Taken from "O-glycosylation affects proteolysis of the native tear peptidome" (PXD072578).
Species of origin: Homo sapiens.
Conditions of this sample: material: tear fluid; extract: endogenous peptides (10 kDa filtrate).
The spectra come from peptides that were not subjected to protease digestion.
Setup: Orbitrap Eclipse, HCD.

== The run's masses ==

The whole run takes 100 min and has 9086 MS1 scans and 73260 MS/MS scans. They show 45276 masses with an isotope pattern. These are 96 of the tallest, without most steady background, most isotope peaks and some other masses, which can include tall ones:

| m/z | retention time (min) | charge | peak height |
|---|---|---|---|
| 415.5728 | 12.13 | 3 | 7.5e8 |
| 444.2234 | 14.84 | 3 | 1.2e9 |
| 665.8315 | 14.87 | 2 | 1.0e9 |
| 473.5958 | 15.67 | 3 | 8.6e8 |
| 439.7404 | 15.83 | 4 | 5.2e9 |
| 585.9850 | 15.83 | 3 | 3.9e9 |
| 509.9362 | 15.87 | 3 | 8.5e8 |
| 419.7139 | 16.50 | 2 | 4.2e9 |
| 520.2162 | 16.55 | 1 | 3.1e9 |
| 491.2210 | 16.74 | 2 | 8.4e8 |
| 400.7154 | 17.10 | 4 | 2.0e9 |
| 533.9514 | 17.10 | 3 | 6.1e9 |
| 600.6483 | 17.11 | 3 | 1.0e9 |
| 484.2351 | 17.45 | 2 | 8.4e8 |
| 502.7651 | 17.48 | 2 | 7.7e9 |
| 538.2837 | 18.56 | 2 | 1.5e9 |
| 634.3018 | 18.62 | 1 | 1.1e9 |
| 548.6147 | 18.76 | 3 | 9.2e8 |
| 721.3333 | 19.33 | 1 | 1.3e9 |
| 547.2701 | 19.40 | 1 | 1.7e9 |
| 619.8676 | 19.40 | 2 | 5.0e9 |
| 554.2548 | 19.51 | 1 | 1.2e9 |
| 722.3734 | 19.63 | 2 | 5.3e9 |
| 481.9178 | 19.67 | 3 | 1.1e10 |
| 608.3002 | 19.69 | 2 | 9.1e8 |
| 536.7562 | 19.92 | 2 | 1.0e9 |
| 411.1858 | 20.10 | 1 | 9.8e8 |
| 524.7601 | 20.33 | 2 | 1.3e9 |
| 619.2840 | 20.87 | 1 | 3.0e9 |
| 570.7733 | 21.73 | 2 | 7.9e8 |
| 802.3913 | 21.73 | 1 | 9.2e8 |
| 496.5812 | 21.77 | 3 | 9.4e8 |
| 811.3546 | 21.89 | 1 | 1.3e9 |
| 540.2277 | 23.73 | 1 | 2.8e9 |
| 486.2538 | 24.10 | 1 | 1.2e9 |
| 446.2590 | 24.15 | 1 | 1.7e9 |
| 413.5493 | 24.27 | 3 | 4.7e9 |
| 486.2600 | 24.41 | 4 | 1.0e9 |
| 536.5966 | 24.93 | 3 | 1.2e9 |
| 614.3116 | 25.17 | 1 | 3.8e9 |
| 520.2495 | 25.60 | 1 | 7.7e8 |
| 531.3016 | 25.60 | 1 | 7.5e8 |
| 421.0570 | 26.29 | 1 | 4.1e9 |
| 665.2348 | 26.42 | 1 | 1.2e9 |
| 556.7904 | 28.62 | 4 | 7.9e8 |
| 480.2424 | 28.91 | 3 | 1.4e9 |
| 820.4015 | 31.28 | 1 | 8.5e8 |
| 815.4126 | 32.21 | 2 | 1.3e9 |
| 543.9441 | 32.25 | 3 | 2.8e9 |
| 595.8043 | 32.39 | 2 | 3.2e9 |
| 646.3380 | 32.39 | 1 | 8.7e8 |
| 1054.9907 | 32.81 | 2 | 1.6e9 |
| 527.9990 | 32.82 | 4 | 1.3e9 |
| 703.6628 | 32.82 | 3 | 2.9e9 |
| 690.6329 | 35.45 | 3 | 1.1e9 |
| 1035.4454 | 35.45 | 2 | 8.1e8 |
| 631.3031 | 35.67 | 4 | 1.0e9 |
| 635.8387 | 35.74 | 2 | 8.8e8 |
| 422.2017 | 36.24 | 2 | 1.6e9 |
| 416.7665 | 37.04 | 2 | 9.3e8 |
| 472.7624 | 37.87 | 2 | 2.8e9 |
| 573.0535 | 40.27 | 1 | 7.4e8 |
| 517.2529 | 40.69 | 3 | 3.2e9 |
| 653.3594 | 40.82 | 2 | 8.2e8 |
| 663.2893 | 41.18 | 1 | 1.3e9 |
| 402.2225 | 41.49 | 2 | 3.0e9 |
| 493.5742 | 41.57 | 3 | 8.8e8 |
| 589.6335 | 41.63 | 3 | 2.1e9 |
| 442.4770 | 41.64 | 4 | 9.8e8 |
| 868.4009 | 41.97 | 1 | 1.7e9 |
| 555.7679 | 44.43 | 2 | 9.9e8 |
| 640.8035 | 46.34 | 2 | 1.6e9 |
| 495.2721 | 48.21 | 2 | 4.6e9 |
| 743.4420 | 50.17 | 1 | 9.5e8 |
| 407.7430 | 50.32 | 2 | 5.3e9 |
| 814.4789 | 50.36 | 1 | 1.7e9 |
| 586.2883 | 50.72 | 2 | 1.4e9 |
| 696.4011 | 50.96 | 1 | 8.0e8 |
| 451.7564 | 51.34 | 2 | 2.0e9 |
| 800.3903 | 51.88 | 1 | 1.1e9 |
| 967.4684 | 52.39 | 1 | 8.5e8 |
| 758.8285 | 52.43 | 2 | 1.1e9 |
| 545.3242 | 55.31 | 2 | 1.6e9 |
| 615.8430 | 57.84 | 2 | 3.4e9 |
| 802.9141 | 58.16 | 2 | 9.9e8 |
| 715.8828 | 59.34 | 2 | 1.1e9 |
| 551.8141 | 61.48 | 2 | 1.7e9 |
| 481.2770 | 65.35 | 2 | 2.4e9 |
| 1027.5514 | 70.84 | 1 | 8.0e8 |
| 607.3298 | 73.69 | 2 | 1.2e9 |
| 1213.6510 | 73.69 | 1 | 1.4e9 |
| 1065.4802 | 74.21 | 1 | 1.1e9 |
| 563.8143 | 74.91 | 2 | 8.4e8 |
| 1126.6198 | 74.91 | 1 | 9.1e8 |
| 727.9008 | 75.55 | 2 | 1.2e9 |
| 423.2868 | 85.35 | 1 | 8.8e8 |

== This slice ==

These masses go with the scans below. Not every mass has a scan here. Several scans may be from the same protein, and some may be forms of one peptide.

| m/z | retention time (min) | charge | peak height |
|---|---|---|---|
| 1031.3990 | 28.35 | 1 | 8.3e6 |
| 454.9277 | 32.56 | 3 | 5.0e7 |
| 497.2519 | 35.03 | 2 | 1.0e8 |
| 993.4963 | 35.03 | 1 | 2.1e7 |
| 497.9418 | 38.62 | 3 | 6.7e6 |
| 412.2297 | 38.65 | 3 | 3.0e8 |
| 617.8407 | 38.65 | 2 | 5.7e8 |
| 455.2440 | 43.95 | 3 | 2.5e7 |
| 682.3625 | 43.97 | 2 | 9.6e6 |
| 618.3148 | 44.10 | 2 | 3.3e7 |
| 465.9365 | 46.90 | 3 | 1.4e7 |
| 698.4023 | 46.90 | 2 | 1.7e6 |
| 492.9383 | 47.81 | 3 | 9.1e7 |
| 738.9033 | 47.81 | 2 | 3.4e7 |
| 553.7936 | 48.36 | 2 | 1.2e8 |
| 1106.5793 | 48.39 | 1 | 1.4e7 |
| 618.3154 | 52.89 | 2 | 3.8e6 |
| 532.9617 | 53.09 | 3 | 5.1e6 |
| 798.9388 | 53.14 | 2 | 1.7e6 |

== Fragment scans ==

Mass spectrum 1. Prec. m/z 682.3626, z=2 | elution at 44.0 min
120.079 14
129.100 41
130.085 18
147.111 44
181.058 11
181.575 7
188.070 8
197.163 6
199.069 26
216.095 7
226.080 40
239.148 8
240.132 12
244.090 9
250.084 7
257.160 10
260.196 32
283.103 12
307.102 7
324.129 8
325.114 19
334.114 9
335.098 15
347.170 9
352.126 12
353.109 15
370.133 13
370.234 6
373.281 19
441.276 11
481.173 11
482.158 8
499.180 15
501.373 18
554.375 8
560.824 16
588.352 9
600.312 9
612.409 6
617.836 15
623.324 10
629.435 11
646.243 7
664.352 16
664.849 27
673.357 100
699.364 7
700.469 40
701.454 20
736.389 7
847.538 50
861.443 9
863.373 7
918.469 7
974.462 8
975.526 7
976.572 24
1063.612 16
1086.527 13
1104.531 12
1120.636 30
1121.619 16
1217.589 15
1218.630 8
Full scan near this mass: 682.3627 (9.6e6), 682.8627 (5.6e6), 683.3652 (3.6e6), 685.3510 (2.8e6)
Proposed peptide: ENGSEFAQKLLK - 0.99
Protein: Extracellular glycoprotein lacritin (LACRT, Q9GZZ8)
What each peak is: 120.079: immonium F; 129.100: y1-H2O; 130.085: y1-NH3; 147.111: y1; 216.095: a2; 226.080: b2-H2O; 244.090: b2; 257.160: internal-QK; 260.196: y2; 283.103: b3-H2O; 347.170: internal-FAQ; 370.133: b4-H2O; 373.281: y3; 499.180: b5-H2O; 501.373: y4; 560.824: y10 2+; 600.312: b11-H2O 2+; 612.409: y5-NH3; 617.836: y11 2+; 629.435: y5; 646.243: b6-H2O; 673.357: precursor-H2O 2+; 700.469: y6; 847.538: y7; 976.572: y8; 1063.612: y9; 1086.527: b10-H2O; 1104.531: b10; 1120.636: y10

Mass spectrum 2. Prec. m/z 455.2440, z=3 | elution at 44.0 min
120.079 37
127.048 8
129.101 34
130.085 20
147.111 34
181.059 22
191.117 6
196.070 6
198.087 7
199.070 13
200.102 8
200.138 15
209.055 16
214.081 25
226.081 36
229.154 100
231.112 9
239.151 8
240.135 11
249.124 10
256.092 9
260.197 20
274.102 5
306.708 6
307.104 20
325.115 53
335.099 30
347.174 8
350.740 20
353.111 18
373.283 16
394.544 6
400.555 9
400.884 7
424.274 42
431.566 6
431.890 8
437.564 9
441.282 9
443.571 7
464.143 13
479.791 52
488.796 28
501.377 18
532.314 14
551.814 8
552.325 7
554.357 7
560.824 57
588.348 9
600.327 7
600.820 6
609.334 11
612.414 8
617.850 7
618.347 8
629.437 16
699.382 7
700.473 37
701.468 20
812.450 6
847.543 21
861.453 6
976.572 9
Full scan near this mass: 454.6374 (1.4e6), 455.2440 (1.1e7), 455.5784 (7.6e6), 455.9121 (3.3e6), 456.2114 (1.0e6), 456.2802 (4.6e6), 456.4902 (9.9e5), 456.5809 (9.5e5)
Same neutral mass as scan 1, in a different charge state and at about the same time. Recurring here: scan 1's y3, y4, y5, y6, y7, y8, y10 2+ and y11 2+.
Proposed peptide: ENGSEFAQKLLK - 0.99
Protein: Extracellular glycoprotein lacritin (LACRT, Q9GZZ8)
What each peak is: 120.079: immonium F; 130.085: y1-NH3; 147.111: y1; 200.102: internal-AQ; 226.081: b2-H2O; 256.092: internal-GSE-H2O; 260.197: y2; 274.102: internal-GSE; 306.708: y5-NH3 2+; 347.174: internal-FAQ; 350.740: y6 2+; 373.283: y3; 424.274: y7 2+; 441.282: internal-AQKL; 479.791: y8-H2O 2+; 488.796: y8 2+; 501.377: y4; 532.314: y9 2+; 551.814: y10-H2O 2+; 560.824: y10 2+; 609.334: y11-NH3 2+; 612.414: y5-NH3; 617.850: y11 2+; 618.347: y11 2+ iso1; 629.437: y5; 700.473: y6; 847.543: y7; 976.572: y8

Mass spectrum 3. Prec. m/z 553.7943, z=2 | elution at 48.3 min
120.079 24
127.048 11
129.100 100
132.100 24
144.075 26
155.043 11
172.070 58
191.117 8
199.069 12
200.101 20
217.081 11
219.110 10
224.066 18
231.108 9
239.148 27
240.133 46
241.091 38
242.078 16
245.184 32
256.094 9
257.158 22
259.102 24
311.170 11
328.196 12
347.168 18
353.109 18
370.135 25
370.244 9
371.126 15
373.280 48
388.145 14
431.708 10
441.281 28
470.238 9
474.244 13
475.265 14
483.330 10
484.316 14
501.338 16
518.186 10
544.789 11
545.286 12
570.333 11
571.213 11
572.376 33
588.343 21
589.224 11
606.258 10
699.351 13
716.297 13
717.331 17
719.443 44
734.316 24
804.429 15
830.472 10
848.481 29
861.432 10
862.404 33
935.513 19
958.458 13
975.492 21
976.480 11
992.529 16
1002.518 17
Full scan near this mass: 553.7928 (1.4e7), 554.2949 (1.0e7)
Proposed peptide: NGSEFAQKLL - 0.99
Protein: Extracellular glycoprotein lacritin (LACRT, Q9GZZ8)
What each peak is: 120.079: immonium F; 132.100: y1; 144.075: a2; 155.043: b2-NH3; 172.070: b2; 191.117: internal-FA-CO; 199.069: internal-SE-H2O; 200.101: internal-AQ; 217.081: internal-SE; 219.110: internal-FA; 231.108: a3; 241.091: b3-H2O; 242.078: b3-NH3; 245.184: y2; 257.158: internal-QK; 259.102: b3; 328.196: internal-AQK; 347.168: internal-FAQ; 370.135: b4-H2O; 370.244: internal-QKL; 371.126: b4-NH3; 373.280: y3; 388.145: b4; 431.708: b8 2+; 441.281: internal-AQKL; 475.265: internal-FAQK; 483.330: y4-H2O; 484.316: y4-NH3; 501.338: y4; 518.186: b5-NH3; 544.789: precursor-H2O 2+; 545.286: precursor-NH3 2+; 572.376: y5; 589.224: b6-NH3; 606.258: b6; 716.297: b7-H2O; 719.443: y6; 734.316: b7; 830.472: y7-H2O; 848.481: y7; 862.404: b8; 935.513: y8; 958.458: b9-NH3; 975.492: b9; 992.529: y9

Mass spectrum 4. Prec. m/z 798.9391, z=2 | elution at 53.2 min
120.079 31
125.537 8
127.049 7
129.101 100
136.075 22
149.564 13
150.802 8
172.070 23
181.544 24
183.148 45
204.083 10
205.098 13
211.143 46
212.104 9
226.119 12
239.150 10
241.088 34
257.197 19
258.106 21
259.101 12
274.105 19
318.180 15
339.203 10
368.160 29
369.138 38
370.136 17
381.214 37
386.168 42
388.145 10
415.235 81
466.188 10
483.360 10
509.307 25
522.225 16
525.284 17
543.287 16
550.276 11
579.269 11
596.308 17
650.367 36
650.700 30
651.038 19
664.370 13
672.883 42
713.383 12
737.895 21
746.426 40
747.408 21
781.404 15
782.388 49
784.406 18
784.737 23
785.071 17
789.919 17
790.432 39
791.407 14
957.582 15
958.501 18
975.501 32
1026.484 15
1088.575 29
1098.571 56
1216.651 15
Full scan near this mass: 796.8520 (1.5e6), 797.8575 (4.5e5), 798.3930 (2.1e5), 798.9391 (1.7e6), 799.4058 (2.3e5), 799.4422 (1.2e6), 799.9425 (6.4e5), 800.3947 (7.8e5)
Relative to scan 3, the neutral mass is about 490.29 Da heavier. Shared peaks include that scan's b2, b3, b4 and b9.
Proposed peptide: NGSEFAQKLLKKFS - 0.99
Protein: Extracellular glycoprotein lacritin (LACRT, Q9GZZ8)
What each peak is: 120.079: immonium F; 172.070: b2; 241.088: b3-H2O; 259.101: b3; 370.136: b4-H2O; 381.214: y3; 388.145: b4; 509.307: y4; 664.370: b12-NH3 2+; 672.883: b12 2+; 737.895: b13-NH3 2+; 746.426: b13 2+; 790.432: precursor-NH3 2+; 975.501: b9; 1088.575: b10; 1216.651: b11

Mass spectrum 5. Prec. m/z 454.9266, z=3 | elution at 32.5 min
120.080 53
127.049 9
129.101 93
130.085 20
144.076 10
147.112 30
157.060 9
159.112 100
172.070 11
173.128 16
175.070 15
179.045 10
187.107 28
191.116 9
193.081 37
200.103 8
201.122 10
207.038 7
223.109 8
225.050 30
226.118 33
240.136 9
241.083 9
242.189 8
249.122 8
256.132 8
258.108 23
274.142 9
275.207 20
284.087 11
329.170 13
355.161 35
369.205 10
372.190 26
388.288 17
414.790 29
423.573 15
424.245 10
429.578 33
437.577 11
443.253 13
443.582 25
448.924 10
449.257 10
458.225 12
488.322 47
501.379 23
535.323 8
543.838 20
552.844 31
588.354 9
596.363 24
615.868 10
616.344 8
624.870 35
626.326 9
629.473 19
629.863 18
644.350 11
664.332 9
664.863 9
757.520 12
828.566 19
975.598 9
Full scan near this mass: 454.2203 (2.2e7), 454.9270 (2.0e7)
Against scan 4, the neutral mass is about 234.11 Da lighter. The peaks in common include scan 4's b2. Shifted by that mass: scan 4's y3 to 147.112 (y1 here), y4 to 275.207 (y2 here).
Proposed peptide: NGSEFAQKLLKK - 0.99
Protein: Extracellular glycoprotein lacritin (LACRT, Q9GZZ8)
What each peak is: 120.080: immonium F; 129.101: y1-H2O; 130.085: y1-NH3; 144.076: a2; 147.112: y1; 172.070: b2; 275.207: y2; 388.288: y3; 414.790: y7 2+; 448.924: precursor-H2O 3+; 449.257: precursor-NH3 3+; 488.322: y8 2+; 501.379: y4; 543.838: y9-H2O 2+; 552.844: y9 2+; 596.363: y10 2+; 615.868: y11-H2O 2+; 616.344: y11-NH3 2+; 624.870: y11 2+; 629.473: y5; 757.520: y6; 828.566: y7

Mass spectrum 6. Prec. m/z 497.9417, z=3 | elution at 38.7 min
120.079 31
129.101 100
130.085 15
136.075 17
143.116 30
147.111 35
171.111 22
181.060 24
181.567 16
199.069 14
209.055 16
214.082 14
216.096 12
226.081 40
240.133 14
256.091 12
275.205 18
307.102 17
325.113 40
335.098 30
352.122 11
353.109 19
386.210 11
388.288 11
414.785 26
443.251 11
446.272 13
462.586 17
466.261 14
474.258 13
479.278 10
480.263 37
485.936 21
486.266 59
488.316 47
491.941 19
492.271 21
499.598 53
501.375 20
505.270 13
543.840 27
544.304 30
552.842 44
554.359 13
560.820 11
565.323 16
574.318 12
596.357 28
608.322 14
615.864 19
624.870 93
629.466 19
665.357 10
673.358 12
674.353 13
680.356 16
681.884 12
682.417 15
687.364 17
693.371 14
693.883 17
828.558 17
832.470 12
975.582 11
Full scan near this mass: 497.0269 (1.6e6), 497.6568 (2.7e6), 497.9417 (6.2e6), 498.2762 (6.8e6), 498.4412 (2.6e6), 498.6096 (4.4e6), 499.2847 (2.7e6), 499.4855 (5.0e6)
Against scan 1, this peptide measures about 128.09 Da heavier. The peaks in common include scan 1's y1. Moved by the same mass, divided by the ion's charge: that scan's y2 to 388.288 (y3 here), y3 to 501.375 (y4 here), y4 to 629.466 (y5 here), y6 to 828.558 (y7 here), y10 2+ to 624.870 (y11 2+ here).
Proposed peptide: ENGSEFAQKLLKK - 0.99
Protein: Extracellular glycoprotein lacritin (LACRT, Q9GZZ8)
What each peak is: 120.079: immonium F; 129.101: y1-H2O; 130.085: y1-NH3; 147.111: y1; 216.096: a2; 226.081: b2-H2O; 275.205: y2; 388.288: y3; 414.785: y7 2+; 488.316: y8 2+; 491.941: precursor-H2O 3+; 492.271: precursor-NH3 3+; 501.375: y4; 543.840: y9-H2O 2+; 552.842: y9 2+; 596.357: y10 2+; 615.864: y11-H2O 2+; 624.870: y11 2+; 629.466: y5; 673.358: b12 2+; 681.884: y12 2+; 828.558: y7

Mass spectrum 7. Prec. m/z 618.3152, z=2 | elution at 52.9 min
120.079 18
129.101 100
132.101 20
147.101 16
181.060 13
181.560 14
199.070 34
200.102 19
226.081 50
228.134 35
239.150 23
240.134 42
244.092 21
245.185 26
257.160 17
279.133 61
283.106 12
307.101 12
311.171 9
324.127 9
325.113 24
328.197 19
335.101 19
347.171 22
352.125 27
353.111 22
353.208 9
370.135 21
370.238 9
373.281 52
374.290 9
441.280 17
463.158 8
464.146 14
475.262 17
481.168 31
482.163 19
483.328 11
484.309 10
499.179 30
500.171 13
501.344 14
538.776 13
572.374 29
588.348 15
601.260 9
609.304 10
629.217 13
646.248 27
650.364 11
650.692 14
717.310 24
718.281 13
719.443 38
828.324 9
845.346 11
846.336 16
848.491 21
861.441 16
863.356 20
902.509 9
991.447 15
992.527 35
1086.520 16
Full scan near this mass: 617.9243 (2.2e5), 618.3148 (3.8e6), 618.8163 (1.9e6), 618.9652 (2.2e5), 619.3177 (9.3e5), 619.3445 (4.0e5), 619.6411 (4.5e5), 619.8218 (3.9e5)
Relative to scan 2, the neutral mass is about 128.09 Da lighter. Shifted by that mass: that scan's y2 to 132.101 (y1 here), y3 to 245.185 (y2 here), y4 to 373.281 (y3 here), y5 to 501.344 (y4 here), y6 to 572.374 (y5 here).
Proposed peptide: ENGSEFAQKLL - 0.99
Protein: Extracellular glycoprotein lacritin (LACRT, Q9GZZ8)
What each peak is: 120.079: immonium F; 132.101: y1; 226.081: b2-H2O; 244.092: b2; 245.185: y2; 283.106: b3-H2O; 328.197: internal-AQK; 347.171: internal-FAQ; 370.135: b4-H2O; 373.281: y3; 441.280: internal-AQKL; 475.262: internal-FAQK; 483.328: y4-H2O; 484.309: y4-NH3; 499.179: b5-H2O; 501.344: y4; 572.374: y5; 609.304: precursor-H2O 2+; 646.248: b6-H2O; 719.443: y6; 845.346: b8-H2O; 846.336: b8-NH3; 848.491: y7; 863.356: b8; 991.447: b9; 992.527: y9; 1086.520: b10-H2O

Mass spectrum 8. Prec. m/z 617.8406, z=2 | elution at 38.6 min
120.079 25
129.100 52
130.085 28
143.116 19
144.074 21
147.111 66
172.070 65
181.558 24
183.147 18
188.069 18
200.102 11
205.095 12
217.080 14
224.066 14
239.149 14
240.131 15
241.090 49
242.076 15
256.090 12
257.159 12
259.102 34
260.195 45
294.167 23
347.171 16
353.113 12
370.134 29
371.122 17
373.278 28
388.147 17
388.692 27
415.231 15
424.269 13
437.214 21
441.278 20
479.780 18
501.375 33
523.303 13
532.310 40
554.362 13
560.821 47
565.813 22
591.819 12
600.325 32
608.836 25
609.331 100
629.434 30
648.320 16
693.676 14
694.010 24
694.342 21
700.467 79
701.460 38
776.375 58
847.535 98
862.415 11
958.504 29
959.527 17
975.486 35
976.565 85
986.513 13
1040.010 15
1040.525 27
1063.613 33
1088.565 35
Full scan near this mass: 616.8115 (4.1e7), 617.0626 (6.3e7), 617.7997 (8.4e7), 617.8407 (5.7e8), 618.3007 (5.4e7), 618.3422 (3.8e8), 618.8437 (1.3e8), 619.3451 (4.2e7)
Relative to scan 5, this peptide measures about 128.09 Da lighter. Shared peaks include scan 5's b2 and y1. Moved by the same mass: that scan's y3 to 260.195 (y2 here), y4 to 373.278 (y3 here), y5 to 501.375 (y4 here), y6 to 629.434 (y5 here), y7 to 700.467 (y6 here).
Proposed peptide: NGSEFAQKLLK - 0.99
Protein: Extracellular glycoprotein lacritin (LACRT, Q9GZZ8)
What each peak is: 120.079: immonium F; 129.100: y1-H2O; 130.085: y1-NH3; 144.074: a2; 147.111: y1; 172.070: b2; 200.102: internal-AQ; 217.080: internal-SE; 241.090: b3-H2O; 242.076: b3-NH3; 257.159: internal-QK; 259.102: b3; 260.195: y2; 347.171: internal-FAQ; 370.134: b4-H2O; 371.122: b4-NH3; 373.278: y3; 388.147: b4; 424.269: y7 2+; 441.278: internal-AQKL; 479.780: y8-H2O 2+; 501.375: y4; 523.303: y9-H2O 2+; 532.310: y9 2+; 560.821: y10 2+; 608.836: precursor-H2O 2+; 609.331: precursor-NH3 2+; 629.434: y5; 700.467: y6; 847.535: y7; 862.415: b8; 975.486: b9; 976.565: y8; 1063.613: y9; 1088.565: b10

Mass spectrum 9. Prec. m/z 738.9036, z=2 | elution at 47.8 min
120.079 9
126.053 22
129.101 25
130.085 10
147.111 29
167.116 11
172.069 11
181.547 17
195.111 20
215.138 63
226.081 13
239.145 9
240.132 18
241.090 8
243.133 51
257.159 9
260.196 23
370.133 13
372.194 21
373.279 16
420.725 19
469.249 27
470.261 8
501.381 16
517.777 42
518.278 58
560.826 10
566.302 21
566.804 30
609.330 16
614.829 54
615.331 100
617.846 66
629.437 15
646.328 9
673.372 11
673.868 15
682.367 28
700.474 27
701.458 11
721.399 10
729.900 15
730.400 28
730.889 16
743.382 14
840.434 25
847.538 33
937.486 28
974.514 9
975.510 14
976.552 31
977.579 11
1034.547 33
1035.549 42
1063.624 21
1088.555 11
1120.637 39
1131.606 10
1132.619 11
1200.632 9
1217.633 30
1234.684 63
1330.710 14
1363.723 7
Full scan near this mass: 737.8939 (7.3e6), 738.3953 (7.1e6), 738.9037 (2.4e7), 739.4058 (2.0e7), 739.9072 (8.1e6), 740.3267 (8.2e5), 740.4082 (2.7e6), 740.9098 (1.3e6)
Relative to scan 1, this peptide measures about 113.08 Da heavier. Shared peaks include that scan's y4, y5, y6, y7, y9, y10, y10 2+ and y11 2+. Moved by the same mass: scan 1's b10 to 1217.633 (b11 here).
Proposed peptide: IENGSEFAQKLLK - 0.99
Protein: Extracellular glycoprotein lacritin (LACRT, Q9GZZ8)
What each peak is: 120.079: immonium F; 130.085: y1-NH3; 147.111: y1; 215.138: a2; 243.133: b2; 260.196: y2; 373.279: y3; 501.381: y4; 560.826: y10 2+; 609.330: y11-NH3 2+; 617.846: y11 2+; 629.437: y5; 673.372: y12-H2O 2+; 682.367: y12 2+; 700.474: y6; 729.900: precursor-H2O 2+; 730.400: precursor-NH3 2+; 847.538: y7; 1063.624: y9; 1120.637: y10; 1217.633: b11; 1234.684: y11; 1330.710: b12; 1363.723: y12
Probable second peptide in the scan: FVPPPPPPPYGPGR (2+), giving 743.382: y7; 840.434: y8; 1034.547: y10; 1131.606: y11

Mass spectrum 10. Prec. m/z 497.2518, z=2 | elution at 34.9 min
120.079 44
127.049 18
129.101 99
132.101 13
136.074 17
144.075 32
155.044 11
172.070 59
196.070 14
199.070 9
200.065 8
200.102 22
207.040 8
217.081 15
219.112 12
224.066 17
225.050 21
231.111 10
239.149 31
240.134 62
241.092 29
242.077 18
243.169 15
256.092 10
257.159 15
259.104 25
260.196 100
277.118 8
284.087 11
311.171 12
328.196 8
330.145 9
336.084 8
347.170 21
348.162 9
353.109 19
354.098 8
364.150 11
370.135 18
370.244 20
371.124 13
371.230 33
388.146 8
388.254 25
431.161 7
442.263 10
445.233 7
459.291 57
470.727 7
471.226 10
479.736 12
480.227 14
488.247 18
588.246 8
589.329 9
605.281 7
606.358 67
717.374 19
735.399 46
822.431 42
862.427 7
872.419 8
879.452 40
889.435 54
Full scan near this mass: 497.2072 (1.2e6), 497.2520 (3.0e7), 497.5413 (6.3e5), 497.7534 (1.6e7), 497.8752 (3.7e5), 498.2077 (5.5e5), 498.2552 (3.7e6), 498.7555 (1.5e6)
Compared with scan 3, this peptide measures about 113.09 Da lighter. The peaks in common include that scan's b2, b3, b4 and y1. Shifted by that mass: scan 3's y3 to 260.196 (y2 here), y4 to 388.254 (y3 here), y5 to 459.291 (y4 here), y6 to 606.358 (y5 here), y7 to 735.399 (y6 here).
Proposed peptide: NGSEFAQKL - 0.99
Protein: Extracellular glycoprotein lacritin (LACRT, Q9GZZ8)
What each peak is: 120.079: immonium F; 132.101: y1; 144.075: a2; 155.044: b2-NH3; 172.070: b2; 199.070: internal-SE-H2O; 200.102: internal-AQ; 217.081: internal-SE; 219.112: internal-FA; 231.111: a3; 241.092: b3-H2O; 242.077: b3-NH3; 243.169: y2-NH3; 257.159: internal-QK; 259.104: b3; 260.196: y2; 277.118: internal-EF; 328.196: internal-AQK; 347.170: internal-FAQ; 364.150: internal-SEF; 370.135: b4-H2O; 370.244: y3-H2O; 371.230: y3-NH3; 388.146: b4; 388.254: y3; 442.263: y4-NH3; 459.291: y4; 488.247: precursor-H2O 2+; 589.329: y5-NH3; 606.358: y5; 735.399: y6; 822.431: y7; 862.427: y8-NH3; 879.452: y8

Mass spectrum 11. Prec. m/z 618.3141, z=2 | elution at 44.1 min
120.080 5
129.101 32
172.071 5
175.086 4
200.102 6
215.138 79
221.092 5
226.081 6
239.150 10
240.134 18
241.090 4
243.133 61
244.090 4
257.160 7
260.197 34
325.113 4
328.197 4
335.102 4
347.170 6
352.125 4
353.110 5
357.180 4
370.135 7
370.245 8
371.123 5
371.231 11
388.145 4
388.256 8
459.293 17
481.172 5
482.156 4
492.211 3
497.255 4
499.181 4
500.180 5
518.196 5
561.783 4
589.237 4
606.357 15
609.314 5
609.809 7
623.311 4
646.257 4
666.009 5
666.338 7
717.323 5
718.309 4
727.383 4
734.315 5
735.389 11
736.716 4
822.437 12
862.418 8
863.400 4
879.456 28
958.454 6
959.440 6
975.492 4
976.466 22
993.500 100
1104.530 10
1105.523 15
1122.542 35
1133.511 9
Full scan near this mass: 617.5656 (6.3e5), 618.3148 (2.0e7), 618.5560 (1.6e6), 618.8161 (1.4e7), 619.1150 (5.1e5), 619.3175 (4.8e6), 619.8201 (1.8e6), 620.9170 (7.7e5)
Relative to scan 9, the neutral mass is about 241.18 Da lighter. The peaks in common include scan 9's b2. Shifted by that mass: that scan's y4 to 260.197 (y2 here), y5 to 388.256 (y3 here), y6 to 459.293 (y4 here), y7 to 606.357 (y5 here), y9 to 822.437 (y7 here).
Proposed peptide: IENGSEFAQKL - 0.99
Protein: Extracellular glycoprotein lacritin (LACRT, Q9GZZ8)
What each peak is: 120.080: immonium F; 172.071: internal-NG; 200.102: internal-AQ; 215.138: a2; 226.081: internal-EN-H2O; 243.133: b2; 244.090: internal-EN; 257.160: internal-QK; 260.197: y2; 328.197: internal-AQK; 347.170: internal-FAQ; 357.180: b3; 370.245: y3-H2O; 371.231: y3-NH3; 388.145: internal-ENGS; 388.256: y3; 459.293: y4; 497.255: y9 2+; 606.357: y5; 609.314: precursor-H2O 2+; 609.809: precursor-NH3 2+; 822.437: y7; 879.456: y8; 975.492: y9-H2O; 976.466: y9-NH3; 993.500: y9; 1104.530: b10; 1105.523: y10-NH3; 1122.542: y10

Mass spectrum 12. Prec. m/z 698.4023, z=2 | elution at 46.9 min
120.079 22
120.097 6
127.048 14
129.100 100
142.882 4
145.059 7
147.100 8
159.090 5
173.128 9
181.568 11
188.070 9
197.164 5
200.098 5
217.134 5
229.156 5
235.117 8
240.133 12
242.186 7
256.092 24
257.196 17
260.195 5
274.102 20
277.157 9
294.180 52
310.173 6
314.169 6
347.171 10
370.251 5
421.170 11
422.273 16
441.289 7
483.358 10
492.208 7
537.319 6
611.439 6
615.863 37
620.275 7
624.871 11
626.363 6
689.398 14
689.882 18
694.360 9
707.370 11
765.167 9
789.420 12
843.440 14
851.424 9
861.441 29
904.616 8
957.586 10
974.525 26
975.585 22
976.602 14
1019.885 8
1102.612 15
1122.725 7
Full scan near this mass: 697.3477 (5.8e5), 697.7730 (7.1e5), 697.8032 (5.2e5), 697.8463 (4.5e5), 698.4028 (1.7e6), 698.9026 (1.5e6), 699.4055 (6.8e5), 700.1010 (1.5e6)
Proposed peptide: GSEFAQKLLKKF - 0.99
Protein: Extracellular glycoprotein lacritin (LACRT, Q9GZZ8)
What each peak is: 120.079: immonium F; 127.048: b2-H2O; 145.059: b2; 242.186: internal-KL; 256.092: b3-H2O; 257.196: internal-KK; 274.102: b3; 277.157: y2-NH3; 294.180: y2; 347.171: internal-FAQ; 421.170: b4; 422.273: y3; 492.208: b5; 615.863: b11 2+; 689.398: precursor-H2O 2+; 689.882: precursor-NH3 2+; 843.440: b8-H2O; 861.441: b8; 974.525: b9; 1102.612: b10

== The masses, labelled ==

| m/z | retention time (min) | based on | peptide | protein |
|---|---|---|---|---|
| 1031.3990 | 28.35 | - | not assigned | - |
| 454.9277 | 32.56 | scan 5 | NGSEFAQKLLKK | LACRT |
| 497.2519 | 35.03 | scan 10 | NGSEFAQKL | LACRT |
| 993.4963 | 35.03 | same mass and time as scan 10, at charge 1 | NGSEFAQKL | LACRT |
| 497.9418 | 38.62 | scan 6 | ENGSEFAQKLLKK | LACRT |
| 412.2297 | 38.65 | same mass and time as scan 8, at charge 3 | NGSEFAQKLLK | LACRT |
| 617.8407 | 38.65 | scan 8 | NGSEFAQKLLK | LACRT |
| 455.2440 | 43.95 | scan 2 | ENGSEFAQKLLK | LACRT |
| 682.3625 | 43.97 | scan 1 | ENGSEFAQKLLK | LACRT |
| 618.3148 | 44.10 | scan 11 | IENGSEFAQKL | LACRT |
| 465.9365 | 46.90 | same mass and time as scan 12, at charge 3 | GSEFAQKLLKKF | LACRT |
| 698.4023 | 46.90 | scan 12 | GSEFAQKLLKKF | LACRT |
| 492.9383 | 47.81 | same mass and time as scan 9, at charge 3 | IENGSEFAQKLLK | LACRT |
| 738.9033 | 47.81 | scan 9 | IENGSEFAQKLLK | LACRT |
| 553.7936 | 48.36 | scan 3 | NGSEFAQKLL | LACRT |
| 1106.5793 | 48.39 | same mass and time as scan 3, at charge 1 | NGSEFAQKLL | LACRT |
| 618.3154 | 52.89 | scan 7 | ENGSEFAQKLL | LACRT |
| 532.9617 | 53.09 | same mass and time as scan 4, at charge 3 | NGSEFAQKLLKKFS | LACRT |
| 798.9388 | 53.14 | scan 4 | NGSEFAQKLLKKFS | LACRT |

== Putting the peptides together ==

- Scans 1, 2, 3, 4, 5, 6, 7, 8, 9, 10, 11 and 12: 11 peptides of Extracellular glycoprotein lacritin (LACRT, Q9GZZ8). These scans cover residues 117-132 of its 138 residues.